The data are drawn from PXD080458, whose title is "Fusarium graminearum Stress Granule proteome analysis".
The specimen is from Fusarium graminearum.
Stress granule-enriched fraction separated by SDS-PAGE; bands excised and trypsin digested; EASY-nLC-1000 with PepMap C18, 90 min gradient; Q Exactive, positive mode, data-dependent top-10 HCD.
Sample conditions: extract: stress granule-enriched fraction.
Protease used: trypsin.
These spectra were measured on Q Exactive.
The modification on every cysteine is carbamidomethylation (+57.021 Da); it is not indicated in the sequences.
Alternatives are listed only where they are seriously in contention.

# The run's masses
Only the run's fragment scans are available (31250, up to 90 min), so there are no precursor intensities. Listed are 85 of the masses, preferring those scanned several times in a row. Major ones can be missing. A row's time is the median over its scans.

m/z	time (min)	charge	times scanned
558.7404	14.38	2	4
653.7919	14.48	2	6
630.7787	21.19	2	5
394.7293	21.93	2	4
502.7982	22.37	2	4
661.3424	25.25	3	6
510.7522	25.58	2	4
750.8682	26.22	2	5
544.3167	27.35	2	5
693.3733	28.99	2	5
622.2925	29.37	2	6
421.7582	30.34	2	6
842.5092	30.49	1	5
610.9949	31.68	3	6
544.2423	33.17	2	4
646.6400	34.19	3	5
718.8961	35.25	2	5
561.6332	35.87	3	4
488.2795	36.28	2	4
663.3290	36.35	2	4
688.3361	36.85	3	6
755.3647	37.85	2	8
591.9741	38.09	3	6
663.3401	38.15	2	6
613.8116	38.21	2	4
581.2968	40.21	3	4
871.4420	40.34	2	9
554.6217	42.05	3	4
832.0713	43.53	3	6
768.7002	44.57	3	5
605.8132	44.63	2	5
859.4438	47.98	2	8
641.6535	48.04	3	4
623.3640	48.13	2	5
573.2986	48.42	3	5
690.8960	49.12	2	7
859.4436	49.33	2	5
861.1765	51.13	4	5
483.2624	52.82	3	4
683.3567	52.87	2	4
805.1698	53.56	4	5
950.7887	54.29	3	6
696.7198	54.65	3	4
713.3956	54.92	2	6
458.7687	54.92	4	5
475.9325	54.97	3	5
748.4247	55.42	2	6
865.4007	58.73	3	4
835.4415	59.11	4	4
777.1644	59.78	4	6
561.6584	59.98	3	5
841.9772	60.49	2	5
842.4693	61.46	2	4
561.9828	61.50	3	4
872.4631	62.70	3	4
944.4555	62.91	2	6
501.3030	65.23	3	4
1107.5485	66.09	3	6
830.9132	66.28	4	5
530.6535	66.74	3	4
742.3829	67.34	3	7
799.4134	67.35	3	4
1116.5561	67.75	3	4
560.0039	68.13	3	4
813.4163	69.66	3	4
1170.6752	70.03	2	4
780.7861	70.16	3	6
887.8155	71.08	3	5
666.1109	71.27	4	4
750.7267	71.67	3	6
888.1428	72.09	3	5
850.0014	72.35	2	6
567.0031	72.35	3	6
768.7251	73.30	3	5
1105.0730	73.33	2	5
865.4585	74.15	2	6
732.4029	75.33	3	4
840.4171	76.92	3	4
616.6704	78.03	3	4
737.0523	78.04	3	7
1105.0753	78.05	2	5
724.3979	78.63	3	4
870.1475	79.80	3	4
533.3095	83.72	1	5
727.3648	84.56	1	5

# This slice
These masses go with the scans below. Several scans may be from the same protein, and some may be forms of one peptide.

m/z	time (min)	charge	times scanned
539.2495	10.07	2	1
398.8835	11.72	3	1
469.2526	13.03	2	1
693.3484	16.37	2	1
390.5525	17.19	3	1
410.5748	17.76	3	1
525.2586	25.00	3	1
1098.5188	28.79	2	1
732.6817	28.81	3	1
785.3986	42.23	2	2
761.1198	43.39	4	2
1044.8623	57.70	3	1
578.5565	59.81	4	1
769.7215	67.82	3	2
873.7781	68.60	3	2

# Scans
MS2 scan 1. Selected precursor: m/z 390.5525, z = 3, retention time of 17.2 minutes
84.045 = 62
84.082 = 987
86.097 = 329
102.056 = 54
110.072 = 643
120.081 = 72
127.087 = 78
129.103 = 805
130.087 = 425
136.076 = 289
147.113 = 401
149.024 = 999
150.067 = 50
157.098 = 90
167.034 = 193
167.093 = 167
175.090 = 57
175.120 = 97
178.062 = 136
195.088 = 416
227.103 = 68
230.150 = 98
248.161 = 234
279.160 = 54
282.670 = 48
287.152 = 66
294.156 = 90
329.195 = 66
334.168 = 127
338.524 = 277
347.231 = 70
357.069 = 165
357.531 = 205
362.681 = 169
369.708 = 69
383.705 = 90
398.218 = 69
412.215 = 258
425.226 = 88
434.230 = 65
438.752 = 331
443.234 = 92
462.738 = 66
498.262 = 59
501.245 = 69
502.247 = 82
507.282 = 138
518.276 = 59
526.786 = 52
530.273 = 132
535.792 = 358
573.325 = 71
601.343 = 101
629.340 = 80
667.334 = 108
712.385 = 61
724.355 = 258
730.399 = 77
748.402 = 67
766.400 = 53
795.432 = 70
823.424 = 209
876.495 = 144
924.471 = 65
Peak assignments: 147.113 = y1+; 248.161 = y2+; 347.231 = y3+; 573.325 = y5+; 876.495 = y7+; 438.752 = y7++; 507.282 = y8++; 338.524 = y8+++; 535.792 = y9++; 357.531 = y9+++; 157.098 = b2+; 294.156 = b3+; 823.424 = b7+; 412.215 = b7++; 130.087 = y1-NH3+; 230.150 = y2-H2O+; 526.786 = y9-H2O++; 129.103 = a2+; 795.432 = a7+; 498.262 = int(GHFR); 530.273 = int(FRPE); 84.045 = immonium E-H2O; 84.082 = immonium K-NH3; 102.056 = immonium E; 110.072 = immonium H; 120.081 = immonium F
Peptide matches:
* VGHFRPEVTK, probability 0.99

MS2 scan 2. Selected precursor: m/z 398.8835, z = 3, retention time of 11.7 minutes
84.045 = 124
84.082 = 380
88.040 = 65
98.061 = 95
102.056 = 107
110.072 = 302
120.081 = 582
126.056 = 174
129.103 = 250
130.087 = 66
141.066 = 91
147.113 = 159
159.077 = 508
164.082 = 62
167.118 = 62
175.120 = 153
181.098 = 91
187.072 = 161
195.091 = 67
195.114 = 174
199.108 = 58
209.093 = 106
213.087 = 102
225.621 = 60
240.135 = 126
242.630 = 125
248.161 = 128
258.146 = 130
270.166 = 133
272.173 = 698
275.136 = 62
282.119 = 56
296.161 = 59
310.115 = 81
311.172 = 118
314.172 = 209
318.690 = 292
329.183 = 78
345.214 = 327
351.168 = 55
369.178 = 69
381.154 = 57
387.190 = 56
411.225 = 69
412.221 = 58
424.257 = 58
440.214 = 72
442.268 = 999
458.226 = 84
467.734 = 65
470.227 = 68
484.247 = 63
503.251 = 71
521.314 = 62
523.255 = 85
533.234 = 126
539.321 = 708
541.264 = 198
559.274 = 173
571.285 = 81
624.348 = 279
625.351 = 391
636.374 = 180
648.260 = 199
Peak assignments: 147.113 = y1+; 248.161 = y2+; 345.214 = y3+; 442.268 = y4+; 539.321 = y5+; 270.166 = y5++; 636.374 = y6+; 318.690 = y6++; 258.146 = b2+; 387.190 = b3+; 559.274 = b5+; 129.103 = y1-H2O+; 130.087 = y1-NH3+; 424.257 = y4-H2O+; 521.314 = y5-H2O+; 240.135 = b2-H2O+; 369.178 = b3-H2O+; 470.227 = b4-H2O+; 541.264 = b5-H2O+; 102.056 = a1+; 296.161 = int(PPT); 84.045 = immonium E-H2O; 84.082 = immonium K-NH3
Peptide matches:
* EKETAPPPPTK, probability 0.99

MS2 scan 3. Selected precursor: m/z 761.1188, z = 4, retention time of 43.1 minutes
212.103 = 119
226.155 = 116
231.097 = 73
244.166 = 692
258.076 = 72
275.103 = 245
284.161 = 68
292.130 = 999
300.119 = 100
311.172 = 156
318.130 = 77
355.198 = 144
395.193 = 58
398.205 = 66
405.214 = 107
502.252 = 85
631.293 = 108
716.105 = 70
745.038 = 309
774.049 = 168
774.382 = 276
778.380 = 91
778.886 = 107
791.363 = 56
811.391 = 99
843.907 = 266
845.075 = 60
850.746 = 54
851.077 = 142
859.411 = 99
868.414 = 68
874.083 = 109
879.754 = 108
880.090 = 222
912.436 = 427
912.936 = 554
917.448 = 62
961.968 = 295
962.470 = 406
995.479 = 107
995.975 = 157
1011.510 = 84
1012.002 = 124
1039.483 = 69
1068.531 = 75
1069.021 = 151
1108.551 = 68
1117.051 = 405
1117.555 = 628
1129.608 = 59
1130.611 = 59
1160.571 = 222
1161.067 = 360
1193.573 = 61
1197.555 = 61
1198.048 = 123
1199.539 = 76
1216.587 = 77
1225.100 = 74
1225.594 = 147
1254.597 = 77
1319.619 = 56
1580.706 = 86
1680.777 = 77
Peak assignments: 244.166 = y2+; 502.252 = y4+; 631.293 = y5+; 859.411 = y7+; 1199.539 = y10+; 778.380 = y13++; 912.436 = y15++; 961.968 = y16++; 1011.510 = y17++; 1068.531 = y18++; 1117.051 = y19++; 745.038 = y19+++; 1160.571 = y20++; 774.049 = y20+++; 1225.100 = y21++; 850.746 = y22+++; 879.754 = y23+++; 917.448 = y24+++; 292.130 = b2+; 405.214 = b3+; 843.907 = b15++; 226.155 = y2-H2O+; 355.198 = y3-H2O+; 1216.587 = y21-NH3++; 275.103 = b2-NH3+; 791.363 = b7-H2O+; 212.103 = int(PN); 231.097 = int(TE); 300.119 = int(STE-H2O); 311.172 = int(PNV); 318.130 = int(STE); 398.205 = int(SPNV); 774.382 = y20+++ isotope; 778.886 = y13++ isotope; 851.077 = y22+++ isotope; 880.090 = y23+++ isotope; 912.936 = y15++ isotope; 962.470 = y16++ isotope; 1117.555 = y19++ isotope; 1161.067 = y20++ isotope; 1225.594 = y21++ isotope
Peptide matches:
* YQLSTESPNVVHMSIRPQDLDEEEPK, probability 0.99

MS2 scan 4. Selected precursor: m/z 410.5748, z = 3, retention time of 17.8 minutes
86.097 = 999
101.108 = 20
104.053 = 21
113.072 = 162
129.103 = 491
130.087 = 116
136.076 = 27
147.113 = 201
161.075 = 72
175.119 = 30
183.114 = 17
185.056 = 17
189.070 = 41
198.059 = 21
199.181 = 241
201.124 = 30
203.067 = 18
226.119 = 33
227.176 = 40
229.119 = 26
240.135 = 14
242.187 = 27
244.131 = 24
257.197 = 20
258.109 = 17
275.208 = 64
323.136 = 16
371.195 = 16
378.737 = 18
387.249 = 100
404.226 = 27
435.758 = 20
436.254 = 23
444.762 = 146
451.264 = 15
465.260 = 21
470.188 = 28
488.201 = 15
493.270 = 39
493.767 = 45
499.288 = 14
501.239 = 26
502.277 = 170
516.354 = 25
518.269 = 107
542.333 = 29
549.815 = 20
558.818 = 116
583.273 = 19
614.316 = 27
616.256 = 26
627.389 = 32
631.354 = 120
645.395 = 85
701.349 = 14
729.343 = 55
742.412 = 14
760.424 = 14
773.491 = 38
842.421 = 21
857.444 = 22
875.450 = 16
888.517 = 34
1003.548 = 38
Peak assignments: 147.113 = y1+; 275.208 = y2+; 516.354 = y4+; 645.395 = y5+; 773.491 = y6+; 387.249 = y6++; 888.517 = y7+; 444.762 = y7++; 1003.548 = y8+; 502.277 = y8++; 558.818 = y9++; 227.176 = b2+; 842.421 = b7+; 129.103 = y1-H2O+; 130.087 = y1-NH3+; 257.197 = y2-H2O+; 627.389 = y5-H2O+; 378.737 = y6-NH3++; 435.758 = y7-H2O++; 493.270 = y8-H2O++; 493.767 = y8-NH3++; 549.815 = y9-H2O++; 199.181 = a2+; 201.124 = int(LD-CO); 229.119 = int(LD); 242.187 = int(LK); 244.131 = int(DK); 258.109 = int(EQ); 371.195 = int(EQL); 488.201 = int(DDKE); 499.288 = int(KEQL); 86.097 = immonium L/I; 101.108 = immonium K
Peptide matches:
* LLDDKEQLKK, probability 0.99

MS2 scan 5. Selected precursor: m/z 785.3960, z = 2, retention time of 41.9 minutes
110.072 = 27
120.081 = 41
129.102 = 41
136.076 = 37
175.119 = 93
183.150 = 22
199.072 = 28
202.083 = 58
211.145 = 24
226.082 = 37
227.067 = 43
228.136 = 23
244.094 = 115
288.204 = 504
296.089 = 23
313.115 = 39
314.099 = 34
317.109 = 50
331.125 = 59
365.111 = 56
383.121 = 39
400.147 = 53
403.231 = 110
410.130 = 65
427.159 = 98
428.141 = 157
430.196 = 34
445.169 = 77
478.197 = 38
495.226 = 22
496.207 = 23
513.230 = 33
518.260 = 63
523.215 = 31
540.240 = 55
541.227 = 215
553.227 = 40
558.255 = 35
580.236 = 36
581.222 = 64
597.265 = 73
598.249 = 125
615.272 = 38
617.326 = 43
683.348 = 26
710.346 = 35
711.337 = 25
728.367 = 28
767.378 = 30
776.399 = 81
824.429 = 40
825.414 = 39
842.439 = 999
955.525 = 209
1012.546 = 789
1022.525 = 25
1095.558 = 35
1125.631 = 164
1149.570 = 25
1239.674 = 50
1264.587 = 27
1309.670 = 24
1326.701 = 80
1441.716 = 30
Peak assignments: 175.119 = y1+; 288.204 = y2+; 403.231 = y3+; 518.260 = y4+; 617.326 = y5+; 842.439 = y8+; 955.525 = y9+; 1012.546 = y10+; 1125.631 = y11+; 1239.674 = y12+; 1326.701 = y13+; 1441.716 = y14+; 244.094 = b2+; 331.125 = b3+; 445.169 = b4+; 558.255 = b5+; 615.272 = b6+; 728.367 = b7+; 824.429 = y8-H2O+; 825.414 = y8-NH3+; 1309.670 = y13-NH3+; 226.082 = b2-H2O+; 227.067 = b2-NH3+; 313.115 = b3-H2O+; 314.099 = b3-NH3+; 427.159 = b4-H2O+; 428.141 = b4-NH3+; 540.240 = b5-H2O+; 541.227 = b5-NH3+; 597.265 = b6-H2O+; 598.249 = b6-NH3+; 710.346 = b7-H2O+; 711.337 = b7-NH3+; 767.378 = b8-H2O+; 1264.587 = b13-H2O+; 776.399 = precursor-H2O++; 202.083 = int(SN); 228.136 = int(NL); 317.109 = int(DSN); 430.196 = int(DSNL)
Peptide matches:
* QDSNLGIGPAVDDIR, probability 0.99

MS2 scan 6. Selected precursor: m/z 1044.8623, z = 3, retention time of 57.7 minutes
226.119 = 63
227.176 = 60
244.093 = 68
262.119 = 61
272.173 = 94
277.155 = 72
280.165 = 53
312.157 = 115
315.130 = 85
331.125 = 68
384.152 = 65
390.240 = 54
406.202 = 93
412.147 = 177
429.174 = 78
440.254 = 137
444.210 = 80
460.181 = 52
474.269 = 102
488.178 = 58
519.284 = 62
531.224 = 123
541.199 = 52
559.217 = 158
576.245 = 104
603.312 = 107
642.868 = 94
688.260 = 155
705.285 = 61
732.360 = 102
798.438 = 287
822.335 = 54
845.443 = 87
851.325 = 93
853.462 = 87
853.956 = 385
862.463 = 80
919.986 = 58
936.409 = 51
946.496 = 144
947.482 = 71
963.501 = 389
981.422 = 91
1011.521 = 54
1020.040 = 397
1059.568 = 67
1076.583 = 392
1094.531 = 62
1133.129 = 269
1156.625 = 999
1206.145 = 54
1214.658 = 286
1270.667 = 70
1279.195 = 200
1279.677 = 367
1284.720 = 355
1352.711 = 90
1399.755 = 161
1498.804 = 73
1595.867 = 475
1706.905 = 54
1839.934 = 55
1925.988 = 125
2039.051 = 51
Peak assignments: 272.173 = y2+; 474.269 = y4+; 603.312 = y5+; 732.360 = y6+; 845.443 = y7+; 946.496 = y8+; 1059.568 = y9+; 1156.625 = y10+; 1284.720 = y11+; 642.868 = y11++; 1399.755 = y12+; 1498.804 = y13+; 1595.867 = y14+; 798.438 = y14++; 862.463 = y15++; 919.986 = y16++; 1925.988 = y17+; 963.501 = y17++; 2039.051 = y18+; 1020.040 = y18++; 1076.583 = y19++; 1133.129 = y20++; 1214.658 = y21++; 1279.195 = y22++; 1352.711 = y23++; 315.130 = b4+; 429.174 = b5+; 576.245 = b6+; 705.285 = b7+; 981.422 = b9+; 1094.531 = b10+; 1706.905 = y15-NH3+; 853.462 = y15-H2O++; 853.956 = y15-NH3++; 1011.521 = y18-NH3++; 1206.145 = y21-NH3++; 1270.667 = y22-NH3++; 412.147 = b5-NH3+; 559.217 = b6-NH3+; 688.260 = b7-NH3+; 851.325 = b8-NH3+; 226.119 = int(QP); 227.176 = int(LI); 244.093 = int(DQ); 262.119 = int(NF); 277.155 = int(YL); 312.157 = int(PVD); 331.125 = int(SDQ); 390.240 = int(YLI); 406.202 = int(EYL); 440.254 = int(PVDK); 444.210 = int(ISDQ); 519.284 = int(EYLI)
Peptide matches:
* AAGDNFEYLIISDQPVDKPLTLEETTPR, probability 0.99

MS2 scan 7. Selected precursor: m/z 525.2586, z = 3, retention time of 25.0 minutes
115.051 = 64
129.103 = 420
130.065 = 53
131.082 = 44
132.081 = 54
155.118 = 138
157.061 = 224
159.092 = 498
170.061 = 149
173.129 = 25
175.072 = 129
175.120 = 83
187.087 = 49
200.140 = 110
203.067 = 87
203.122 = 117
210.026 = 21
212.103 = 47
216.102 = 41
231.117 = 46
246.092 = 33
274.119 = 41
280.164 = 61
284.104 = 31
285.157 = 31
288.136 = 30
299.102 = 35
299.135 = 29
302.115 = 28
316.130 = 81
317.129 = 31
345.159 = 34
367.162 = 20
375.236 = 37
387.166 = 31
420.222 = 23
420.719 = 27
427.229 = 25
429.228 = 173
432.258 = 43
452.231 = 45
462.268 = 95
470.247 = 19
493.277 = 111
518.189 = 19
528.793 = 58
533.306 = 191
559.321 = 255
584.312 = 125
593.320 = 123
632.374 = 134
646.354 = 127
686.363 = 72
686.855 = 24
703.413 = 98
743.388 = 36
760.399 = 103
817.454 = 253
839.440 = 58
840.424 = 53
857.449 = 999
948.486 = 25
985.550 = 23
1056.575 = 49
Peak assignments: 175.120 = y1+; 375.236 = y3+; 462.268 = y4+; 559.321 = y5+; 280.164 = y5++; 646.354 = y6+; 760.399 = y7+; 857.449 = y8+; 429.228 = y8++; 985.550 = y9+; 493.277 = y9++; 1056.575 = y10+; 528.793 = y10++; 593.320 = y11++; 686.363 = y12++; 203.067 = b2+; 518.189 = b4+; 839.440 = y8-H2O+; 840.424 = y8-NH3+; 420.222 = y8-H2O++; 420.719 = y8-NH3++; 584.312 = y11-H2O++; 175.072 = a2+; 200.140 = int(AK); 212.103 = int(PN); 274.119 = int(DW-CO); 288.136 = int(WE-CO); 299.135 = int(PNS); 302.115 = int(DW); 316.130 = int(WE); 387.166 = int(WEA); 427.229 = int(KPNS); 159.092 = immonium W
Peptide matches:
* SDWEAKPNSPSSIR, probability 0.99
Further peaks fit a co-eluting peptide: VMNAVTGTVR [z=2] - 231.117 = b2+; 345.159 = b3+; 432.258 = y4+; 533.306 = y5+; 632.374 = y6+; 703.413 = y7+; 817.454 = y8+

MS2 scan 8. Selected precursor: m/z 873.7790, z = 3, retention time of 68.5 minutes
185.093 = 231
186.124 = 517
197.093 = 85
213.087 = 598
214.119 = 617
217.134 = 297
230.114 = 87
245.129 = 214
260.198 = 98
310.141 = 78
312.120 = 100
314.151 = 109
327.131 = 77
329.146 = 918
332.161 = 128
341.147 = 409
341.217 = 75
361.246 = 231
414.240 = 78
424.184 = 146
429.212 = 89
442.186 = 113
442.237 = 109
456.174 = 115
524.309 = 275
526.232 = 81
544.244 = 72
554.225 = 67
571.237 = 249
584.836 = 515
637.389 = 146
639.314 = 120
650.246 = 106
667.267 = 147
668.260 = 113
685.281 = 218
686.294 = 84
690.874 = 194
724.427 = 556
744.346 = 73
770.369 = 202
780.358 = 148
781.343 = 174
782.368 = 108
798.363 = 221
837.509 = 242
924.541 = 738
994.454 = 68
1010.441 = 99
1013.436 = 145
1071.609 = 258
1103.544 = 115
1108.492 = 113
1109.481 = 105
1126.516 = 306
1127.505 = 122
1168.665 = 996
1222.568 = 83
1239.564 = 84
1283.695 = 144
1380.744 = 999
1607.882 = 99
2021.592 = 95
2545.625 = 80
Peak assignments: 260.198 = y2+; 361.246 = y3+; 524.309 = y4+; 637.389 = y5+; 724.427 = y6+; 837.509 = y7+; 924.541 = y8+; 1071.609 = y9+; 1168.665 = y10+; 584.836 = y10++; 1283.695 = y11+; 1380.744 = y12+; 690.874 = y12++; 1607.882 = y15+; 214.119 = b2+; 329.146 = b3+; 782.368 = b7+; 1126.516 = b11+; 197.093 = b2-NH3+; 312.120 = b3-NH3+; 994.454 = b9-H2O+; 1108.492 = b11-H2O+; 1109.481 = b11-NH3+; 1222.568 = b12-NH3+; 186.124 = a2+; 185.093 = int(PD-CO); 213.087 = int(PD); 217.134 = int(PF-CO); 230.114 = int(QT); 245.129 = int(PF); 310.141 = int(PDP); 314.151 = int(PFS-H2O); 332.161 = int(PFS); 341.147 = int(PDQ); 544.244 = int(PDPFS); 571.237 = int(PDQTE)
Peptide matches:
* NVDIPDQTEGGLPDPFSISIYTLK, probability 0.99

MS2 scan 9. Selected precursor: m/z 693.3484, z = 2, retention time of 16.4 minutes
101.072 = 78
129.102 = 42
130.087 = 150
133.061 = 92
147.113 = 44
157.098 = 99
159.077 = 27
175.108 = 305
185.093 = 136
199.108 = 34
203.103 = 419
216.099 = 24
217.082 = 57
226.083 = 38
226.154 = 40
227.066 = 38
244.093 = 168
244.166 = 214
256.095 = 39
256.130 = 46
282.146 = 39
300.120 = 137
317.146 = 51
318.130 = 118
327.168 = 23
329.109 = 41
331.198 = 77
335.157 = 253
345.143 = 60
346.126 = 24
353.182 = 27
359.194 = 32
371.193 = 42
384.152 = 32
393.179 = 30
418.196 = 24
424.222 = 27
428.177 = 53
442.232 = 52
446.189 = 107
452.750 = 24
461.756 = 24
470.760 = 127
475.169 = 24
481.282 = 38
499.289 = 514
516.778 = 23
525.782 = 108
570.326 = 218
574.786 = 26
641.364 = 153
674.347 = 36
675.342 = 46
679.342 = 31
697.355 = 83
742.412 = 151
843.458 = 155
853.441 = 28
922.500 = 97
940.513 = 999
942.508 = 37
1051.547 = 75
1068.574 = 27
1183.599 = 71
Peak assignments: 147.113 = y1+; 244.166 = y2+; 331.198 = y3+; 499.289 = y5+; 570.326 = y6+; 641.364 = y7+; 742.412 = y8+; 843.458 = y9+; 940.513 = y10+; 470.760 = y10++; 1068.574 = y11+; 1183.599 = y12+; 203.103 = b2+; 318.130 = b3+; 446.189 = b4+; 129.102 = y1-H2O+; 130.087 = y1-NH3+; 226.154 = y2-H2O+; 481.282 = y5-H2O+; 922.500 = y10-H2O+; 461.756 = y10-H2O++; 1051.547 = y11-NH3+; 525.782 = y11-H2O++; 185.093 = b2-H2O+; 300.120 = b3-H2O+; 428.177 = b4-H2O+; 175.108 = a2+; 418.196 = a4+; 159.077 = int(AS); 199.108 = int(PT); 216.099 = int(DQ-CO); 217.082 = int(TD); 244.093 = int(DQ); 256.130 = int(PAS); 327.168 = int(QPT); 345.143 = int(TDQ); 353.182 = int(PASP); 371.193 = int(PTTA); 442.232 = int(PTTAA); 101.072 = immonium Q
Peptide matches:
* TTDQPTTAAPASPK, probability 0.99

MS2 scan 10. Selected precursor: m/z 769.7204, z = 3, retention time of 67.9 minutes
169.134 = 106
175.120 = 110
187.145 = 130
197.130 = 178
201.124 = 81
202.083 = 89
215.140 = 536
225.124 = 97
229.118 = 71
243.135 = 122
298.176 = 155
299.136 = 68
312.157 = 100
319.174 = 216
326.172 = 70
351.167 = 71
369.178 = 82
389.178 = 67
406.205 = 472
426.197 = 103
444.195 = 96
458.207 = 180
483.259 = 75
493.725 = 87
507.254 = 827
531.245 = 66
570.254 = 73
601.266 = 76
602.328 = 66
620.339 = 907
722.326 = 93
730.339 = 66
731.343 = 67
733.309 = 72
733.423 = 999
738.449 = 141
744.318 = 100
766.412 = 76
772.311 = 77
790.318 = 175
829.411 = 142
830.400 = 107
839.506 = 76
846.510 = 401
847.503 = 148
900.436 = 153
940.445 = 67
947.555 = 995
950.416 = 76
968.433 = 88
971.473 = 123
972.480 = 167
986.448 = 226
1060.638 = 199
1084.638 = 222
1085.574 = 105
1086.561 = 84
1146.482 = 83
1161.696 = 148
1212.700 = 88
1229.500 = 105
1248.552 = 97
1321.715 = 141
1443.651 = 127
Peak assignments: 175.120 = y1+; 319.174 = y3+; 406.205 = y4+; 507.254 = y5+; 620.339 = y6+; 733.423 = y7+; 846.510 = y8+; 947.555 = y9+; 1060.638 = y10+; 1161.696 = y11+; 1321.715 = y12+; 243.135 = b2+; 531.245 = b6+; 733.309 = b8+; 790.318 = b9+; 986.448 = b11+; 1146.482 = b12+; 389.178 = y4-NH3+; 602.328 = y6-H2O+; 225.124 = b2-H2O+; 312.157 = b3-H2O+; 369.178 = b4-H2O+; 426.197 = b5-H2O+; 772.311 = b9-H2O+; 968.433 = b11-H2O+; 1229.500 = b13-H2O+; 1443.651 = b15-H2O+; 215.140 = a2+; 169.134 = int(PV-CO); 197.130 = int(PV); 201.124 = int(IS); 202.083 = int(SGG); 458.207 = int(PVCT)
Peptide matches:
* EISGGSSDGPVCTITLLLTSGSR, probability 0.99

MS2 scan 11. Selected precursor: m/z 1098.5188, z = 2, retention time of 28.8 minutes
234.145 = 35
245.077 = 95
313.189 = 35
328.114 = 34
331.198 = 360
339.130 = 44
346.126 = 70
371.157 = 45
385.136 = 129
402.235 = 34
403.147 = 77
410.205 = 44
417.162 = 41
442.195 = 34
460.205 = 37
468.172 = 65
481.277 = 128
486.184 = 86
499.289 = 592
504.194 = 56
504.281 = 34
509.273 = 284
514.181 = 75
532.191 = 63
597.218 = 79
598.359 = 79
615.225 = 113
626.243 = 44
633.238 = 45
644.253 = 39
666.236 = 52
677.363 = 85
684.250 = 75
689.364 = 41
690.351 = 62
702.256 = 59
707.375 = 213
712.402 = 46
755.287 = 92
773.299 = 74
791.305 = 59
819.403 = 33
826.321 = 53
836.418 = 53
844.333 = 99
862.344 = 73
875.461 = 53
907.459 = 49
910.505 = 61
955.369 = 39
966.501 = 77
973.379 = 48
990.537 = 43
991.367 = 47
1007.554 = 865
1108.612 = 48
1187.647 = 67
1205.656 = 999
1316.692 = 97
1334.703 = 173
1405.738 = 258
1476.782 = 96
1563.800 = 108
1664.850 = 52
Peak assignments: 234.145 = y2+; 331.198 = y3+; 402.235 = y4+; 499.289 = y5+; 598.359 = y6+; 712.402 = y7+; 910.505 = y9+; 1007.554 = y10+; 1108.612 = y11+; 1205.656 = y12+; 1334.703 = y13+; 1405.738 = y14+; 1476.782 = y15+; 1563.800 = y16+; 1664.850 = y17+; 403.147 = b4+; 532.191 = b5+; 633.238 = b6+; 791.305 = b8+; 862.344 = b9+; 313.189 = y3-H2O+; 481.277 = y5-H2O+; 990.537 = y10-NH3+; 1187.647 = y12-H2O+; 1316.692 = y13-H2O+; 385.136 = b4-H2O+; 514.181 = b5-H2O+; 615.225 = b6-H2O+; 702.256 = b7-H2O+; 773.299 = b8-H2O+; 844.333 = b9-H2O+; 973.379 = b10-H2O+; 504.194 = a5+; 245.077 = int(DE); 328.114 = int(DET-H2O); 346.126 = int(DET); 410.205 = int(PPTN); 417.162 = int(ADET); 509.273 = int(PPTNV)
Peptide matches:
* ESADETSAAEPTPPTNVPAPSK, probability 0.99

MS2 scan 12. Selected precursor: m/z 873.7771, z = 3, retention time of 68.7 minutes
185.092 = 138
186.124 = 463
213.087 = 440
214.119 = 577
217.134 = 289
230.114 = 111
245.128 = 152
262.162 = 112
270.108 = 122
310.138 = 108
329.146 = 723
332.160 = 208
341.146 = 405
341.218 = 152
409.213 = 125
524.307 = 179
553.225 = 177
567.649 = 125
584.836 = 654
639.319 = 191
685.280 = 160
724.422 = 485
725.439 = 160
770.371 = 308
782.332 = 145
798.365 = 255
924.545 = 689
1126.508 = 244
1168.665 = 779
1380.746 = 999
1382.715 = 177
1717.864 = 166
The same precursor as scan 8 and at about the same time. Recurring here: that scan's b3+, b11+, y4+, y6+, y8+, y10+, y10++ and y12+.
Peak assignments: 524.307 = y4+; 724.422 = y6+; 924.545 = y8+; 1168.665 = y10+; 584.836 = y10++; 1380.746 = y12+; 214.119 = b2+; 329.146 = b3+; 1126.508 = b11+; 186.124 = a2+; 185.092 = int(PD-CO); 213.087 = int(PD); 217.134 = int(PF-CO); 230.114 = int(QT); 245.128 = int(PF); 310.138 = int(PDP); 332.160 = int(PFS); 341.146 = int(PDQ)
Peptide matches:
* NVDIPDQTEGGLPDPFSISIYTLK, probability 0.90

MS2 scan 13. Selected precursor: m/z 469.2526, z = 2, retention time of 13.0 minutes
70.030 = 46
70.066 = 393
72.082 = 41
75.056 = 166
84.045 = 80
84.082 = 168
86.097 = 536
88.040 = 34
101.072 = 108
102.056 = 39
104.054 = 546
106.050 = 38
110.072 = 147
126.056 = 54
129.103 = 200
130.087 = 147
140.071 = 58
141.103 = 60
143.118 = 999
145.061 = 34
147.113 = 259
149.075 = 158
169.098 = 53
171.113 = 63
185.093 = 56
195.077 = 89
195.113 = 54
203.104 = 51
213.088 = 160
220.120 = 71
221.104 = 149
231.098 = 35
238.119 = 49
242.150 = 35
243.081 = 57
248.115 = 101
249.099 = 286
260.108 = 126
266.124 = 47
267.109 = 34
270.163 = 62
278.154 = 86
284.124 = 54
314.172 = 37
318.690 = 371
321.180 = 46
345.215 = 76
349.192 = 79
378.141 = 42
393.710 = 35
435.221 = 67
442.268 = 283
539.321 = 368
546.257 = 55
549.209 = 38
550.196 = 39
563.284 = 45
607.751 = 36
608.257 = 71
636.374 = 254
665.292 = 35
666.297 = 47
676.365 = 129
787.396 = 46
Against scan 2, this peptide measures about 257.14 Da lighter. Shared peaks include scan 2's y1+, y3+, y4+, y5+, y5++, y6+ and y6++.
Peak assignments: 147.113 = y1+; 345.215 = y3+; 442.268 = y4+; 539.321 = y5+; 270.163 = y5++; 636.374 = y6+; 318.690 = y6++; 231.098 = b2+; 129.103 = y1-H2O+; 130.087 = y1-NH3+; 213.088 = b2-H2O+; 284.124 = b3-H2O+; 102.056 = a1+; 203.104 = a2+; 70.066 = immonium P; 84.045 = immonium E-H2O; 84.082 = immonium K-NH3
Peptide matches:
* ETAPPPPTK, probability 0.99

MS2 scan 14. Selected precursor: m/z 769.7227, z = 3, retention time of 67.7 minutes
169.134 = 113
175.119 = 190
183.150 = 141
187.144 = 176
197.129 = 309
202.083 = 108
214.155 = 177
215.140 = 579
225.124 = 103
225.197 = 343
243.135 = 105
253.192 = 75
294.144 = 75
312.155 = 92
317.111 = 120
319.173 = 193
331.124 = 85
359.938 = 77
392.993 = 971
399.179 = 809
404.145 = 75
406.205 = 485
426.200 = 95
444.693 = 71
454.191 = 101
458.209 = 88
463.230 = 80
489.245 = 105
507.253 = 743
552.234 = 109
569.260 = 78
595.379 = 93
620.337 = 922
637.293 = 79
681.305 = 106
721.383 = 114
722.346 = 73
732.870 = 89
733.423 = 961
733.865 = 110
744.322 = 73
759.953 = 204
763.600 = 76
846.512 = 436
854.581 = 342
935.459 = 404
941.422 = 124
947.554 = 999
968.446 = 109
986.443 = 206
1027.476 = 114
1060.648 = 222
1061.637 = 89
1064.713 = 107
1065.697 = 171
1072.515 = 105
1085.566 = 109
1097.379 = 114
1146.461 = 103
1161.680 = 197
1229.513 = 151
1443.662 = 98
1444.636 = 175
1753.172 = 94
Same precursor as scan 10 and at about the same time. Shared peaks include that scan's y4+, y5+, y6+, y7+, y8+, y9+, y10+ and y11+.
Peak assignments: 175.119 = y1+; 319.173 = y3+; 406.205 = y4+; 507.253 = y5+; 620.337 = y6+; 733.423 = y7+; 846.512 = y8+; 947.554 = y9+; 1060.648 = y10+; 1161.680 = y11+; 243.135 = b2+; 986.443 = b11+; 489.245 = y5-H2O+; 225.124 = b2-H2O+; 312.155 = b3-H2O+; 426.200 = b5-H2O+; 1229.513 = b13-H2O+; 1443.662 = b15-H2O+; 215.140 = a2+; 169.134 = int(PV-CO); 197.129 = int(PV); 202.083 = int(SGG); 458.209 = int(PVCT)
Peptide matches:
* EISGGSSDGPVCTITLLLTSGSR, probability 0.99

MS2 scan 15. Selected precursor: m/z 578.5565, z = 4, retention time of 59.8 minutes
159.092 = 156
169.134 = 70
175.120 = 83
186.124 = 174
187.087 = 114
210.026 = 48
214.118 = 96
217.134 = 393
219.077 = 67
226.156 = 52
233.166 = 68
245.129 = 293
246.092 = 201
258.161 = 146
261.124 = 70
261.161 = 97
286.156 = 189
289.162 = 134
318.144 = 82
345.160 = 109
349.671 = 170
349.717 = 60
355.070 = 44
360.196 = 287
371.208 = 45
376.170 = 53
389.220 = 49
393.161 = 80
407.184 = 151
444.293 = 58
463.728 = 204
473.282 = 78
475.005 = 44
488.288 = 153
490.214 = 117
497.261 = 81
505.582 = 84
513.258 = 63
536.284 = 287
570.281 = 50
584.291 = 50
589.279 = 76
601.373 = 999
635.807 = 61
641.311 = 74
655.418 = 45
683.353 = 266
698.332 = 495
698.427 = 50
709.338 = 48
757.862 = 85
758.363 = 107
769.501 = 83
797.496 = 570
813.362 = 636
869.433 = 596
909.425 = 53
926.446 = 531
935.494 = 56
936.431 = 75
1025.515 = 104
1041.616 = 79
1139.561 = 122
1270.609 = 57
Peak assignments: nothing assigned
Peptide matches: no reliable match

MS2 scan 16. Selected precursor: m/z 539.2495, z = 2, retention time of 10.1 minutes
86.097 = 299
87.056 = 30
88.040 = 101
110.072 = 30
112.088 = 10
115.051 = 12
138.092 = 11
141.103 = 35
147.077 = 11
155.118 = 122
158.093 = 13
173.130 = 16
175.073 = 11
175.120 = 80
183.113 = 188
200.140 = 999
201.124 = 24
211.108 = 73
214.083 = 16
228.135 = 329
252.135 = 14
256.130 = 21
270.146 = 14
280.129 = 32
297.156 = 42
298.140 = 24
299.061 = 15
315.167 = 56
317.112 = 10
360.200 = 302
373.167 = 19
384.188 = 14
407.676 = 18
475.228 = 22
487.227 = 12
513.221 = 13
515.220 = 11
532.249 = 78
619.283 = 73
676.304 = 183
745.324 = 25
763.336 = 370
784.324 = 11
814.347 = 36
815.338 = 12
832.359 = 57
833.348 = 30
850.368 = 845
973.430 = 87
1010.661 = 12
Peak assignments: 175.120 = y1+; 360.200 = y3+; 475.228 = y4+; 532.249 = y5+; 619.283 = y6+; 676.304 = y7+; 763.336 = y8+; 850.368 = y9+; 228.135 = b2+; 315.167 = b3+; 158.093 = y1-NH3+; 515.220 = y5-NH3+; 745.324 = y8-H2O+; 373.167 = y8-H2O++; 832.359 = y9-H2O+; 833.348 = y9-NH3+; 211.108 = b2-NH3+; 297.156 = b3-H2O+; 298.140 = b3-NH3+; 384.188 = b4-H2O+; 87.056 = a1+; 200.140 = a2+; 147.077 = int(SS-CO); 173.130 = int(LS-CO); 175.073 = int(SS); 183.113 = int(LS-H2O); 201.124 = int(LS); 317.112 = int(GSGD); 86.097 = immonium L/I; 88.040 = immonium D; 112.088 = immonium R-NH3
Peptide matches:
* NLSSGSGDGQR, probability 0.99

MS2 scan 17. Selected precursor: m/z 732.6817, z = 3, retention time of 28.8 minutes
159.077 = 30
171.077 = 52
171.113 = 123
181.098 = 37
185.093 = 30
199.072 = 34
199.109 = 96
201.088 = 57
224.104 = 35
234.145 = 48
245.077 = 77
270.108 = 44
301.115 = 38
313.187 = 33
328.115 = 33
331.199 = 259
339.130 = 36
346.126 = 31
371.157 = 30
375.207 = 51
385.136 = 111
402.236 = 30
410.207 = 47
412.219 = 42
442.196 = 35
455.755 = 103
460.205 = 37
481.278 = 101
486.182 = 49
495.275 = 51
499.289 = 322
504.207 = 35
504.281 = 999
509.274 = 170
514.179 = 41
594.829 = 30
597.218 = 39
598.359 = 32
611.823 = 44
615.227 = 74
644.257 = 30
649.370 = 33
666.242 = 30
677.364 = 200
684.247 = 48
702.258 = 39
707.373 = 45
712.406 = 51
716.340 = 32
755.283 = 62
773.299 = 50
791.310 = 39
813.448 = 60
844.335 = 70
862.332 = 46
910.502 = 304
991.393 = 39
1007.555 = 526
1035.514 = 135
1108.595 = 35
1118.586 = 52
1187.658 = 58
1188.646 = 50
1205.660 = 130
Same neutral mass as scan 11, at another charge and at about the same time. Shared peaks include scan 11's y4+, y5+, y6+, y7+, y9+, y10+, y11+ and y12+.
Peak assignments: 234.145 = y2+; 331.199 = y3+; 402.236 = y4+; 499.289 = y5+; 598.359 = y6+; 712.406 = y7+; 813.448 = y8+; 910.502 = y9+; 455.755 = y9++; 1007.555 = y10+; 504.281 = y10++; 1108.595 = y11+; 1205.660 = y12+; 791.310 = b8+; 991.393 = b10+; 313.187 = y3-H2O+; 481.278 = y5-H2O+; 495.275 = y10-H2O++; 1187.658 = y12-H2O+; 199.072 = b2-H2O+; 270.108 = b3-H2O+; 385.136 = b4-H2O+; 514.179 = b5-H2O+; 615.227 = b6-H2O+; 702.258 = b7-H2O+; 773.299 = b8-H2O+; 844.335 = b9-H2O+; 159.077 = int(SA); 171.113 = int(PT-CO); 181.098 = int(PT-H2O); 185.093 = int(PS); 199.109 = int(PT); 201.088 = int(AE); 245.077 = int(DE); 328.115 = int(DET-H2O); 346.126 = int(DET); 410.207 = int(PPTN); 412.219 = int(PTNV); 509.274 = int(PPTNV)
Peptide matches:
* ESADETSAAEPTPPTNVPAPSK, probability 0.99

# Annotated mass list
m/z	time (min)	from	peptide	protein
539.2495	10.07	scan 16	NLSSGSGDGQR	Chromosome 4, complete genome (I1RZA4)
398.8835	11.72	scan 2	EKETAPPPPTK	Chromosome 4, complete genome (I1RZA4)
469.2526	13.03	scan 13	ETAPPPPTK	Chromosome 4, complete genome (I1RZA4)
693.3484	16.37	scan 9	TTDQPTTAAPASPK	Chromosome 4, complete genome (I1RZA4)
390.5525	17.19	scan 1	VGHFRPEVTK	Uncharacterized protein (A0A2H3FMT9)
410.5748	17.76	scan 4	LLDDKEQLKK	Chromosome 4, complete genome (I1RZA4)
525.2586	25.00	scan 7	SDWEAKPNSPSSIR	Chromosome 4, complete genome (I1RZA4)
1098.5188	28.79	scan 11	ESADETSAAEPTPPTNVPAPSK	Chromosome 4, complete genome (I1RZA4)
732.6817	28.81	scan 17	ESADETSAAEPTPPTNVPAPSK	Chromosome 4, complete genome (I1RZA4)
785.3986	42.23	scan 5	QDSNLGIGPAVDDIR	Chromosome 4, complete genome (I1RZA4)
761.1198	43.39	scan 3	YQLSTESPNVVHMSIRPQDLDEEEPK	Chromosome 4, complete genome (I1RZA4)
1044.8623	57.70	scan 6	AAGDNFEYLIISDQPVDKPLTLEETTPR	Uncharacterized protein (A0A2H3FMT9)
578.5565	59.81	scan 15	no label	-
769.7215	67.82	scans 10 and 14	EISGGSSDGPVCTITLLLTSGSR	Chromosome 4, complete genome (I1RZA4)
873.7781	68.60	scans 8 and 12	NVDIPDQTEGGLPDPFSISIYTLK	Chromosome 4, complete genome (I1RZA4)

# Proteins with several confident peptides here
- Scans 1 and 6: 2 peptides of Uncharacterized protein (FUG_LOCUS103960, A0A2H3FMT9, Gibberella zeae). These scans cover residues 286-313 and 348-357 of its 429 residues.
- Scans 2, 3, 4, 5, 7, 8, 9, 10, 11, 12, 13, 14, 16 and 17: 11 peptides of Chromosome 4, complete genome (FG09734.1, I1RZA4, Gibberella zeae). These scans cover residues 48-83, 86-134, 148-171, 180-193, 200-235 and 240-250 of its 260 residues.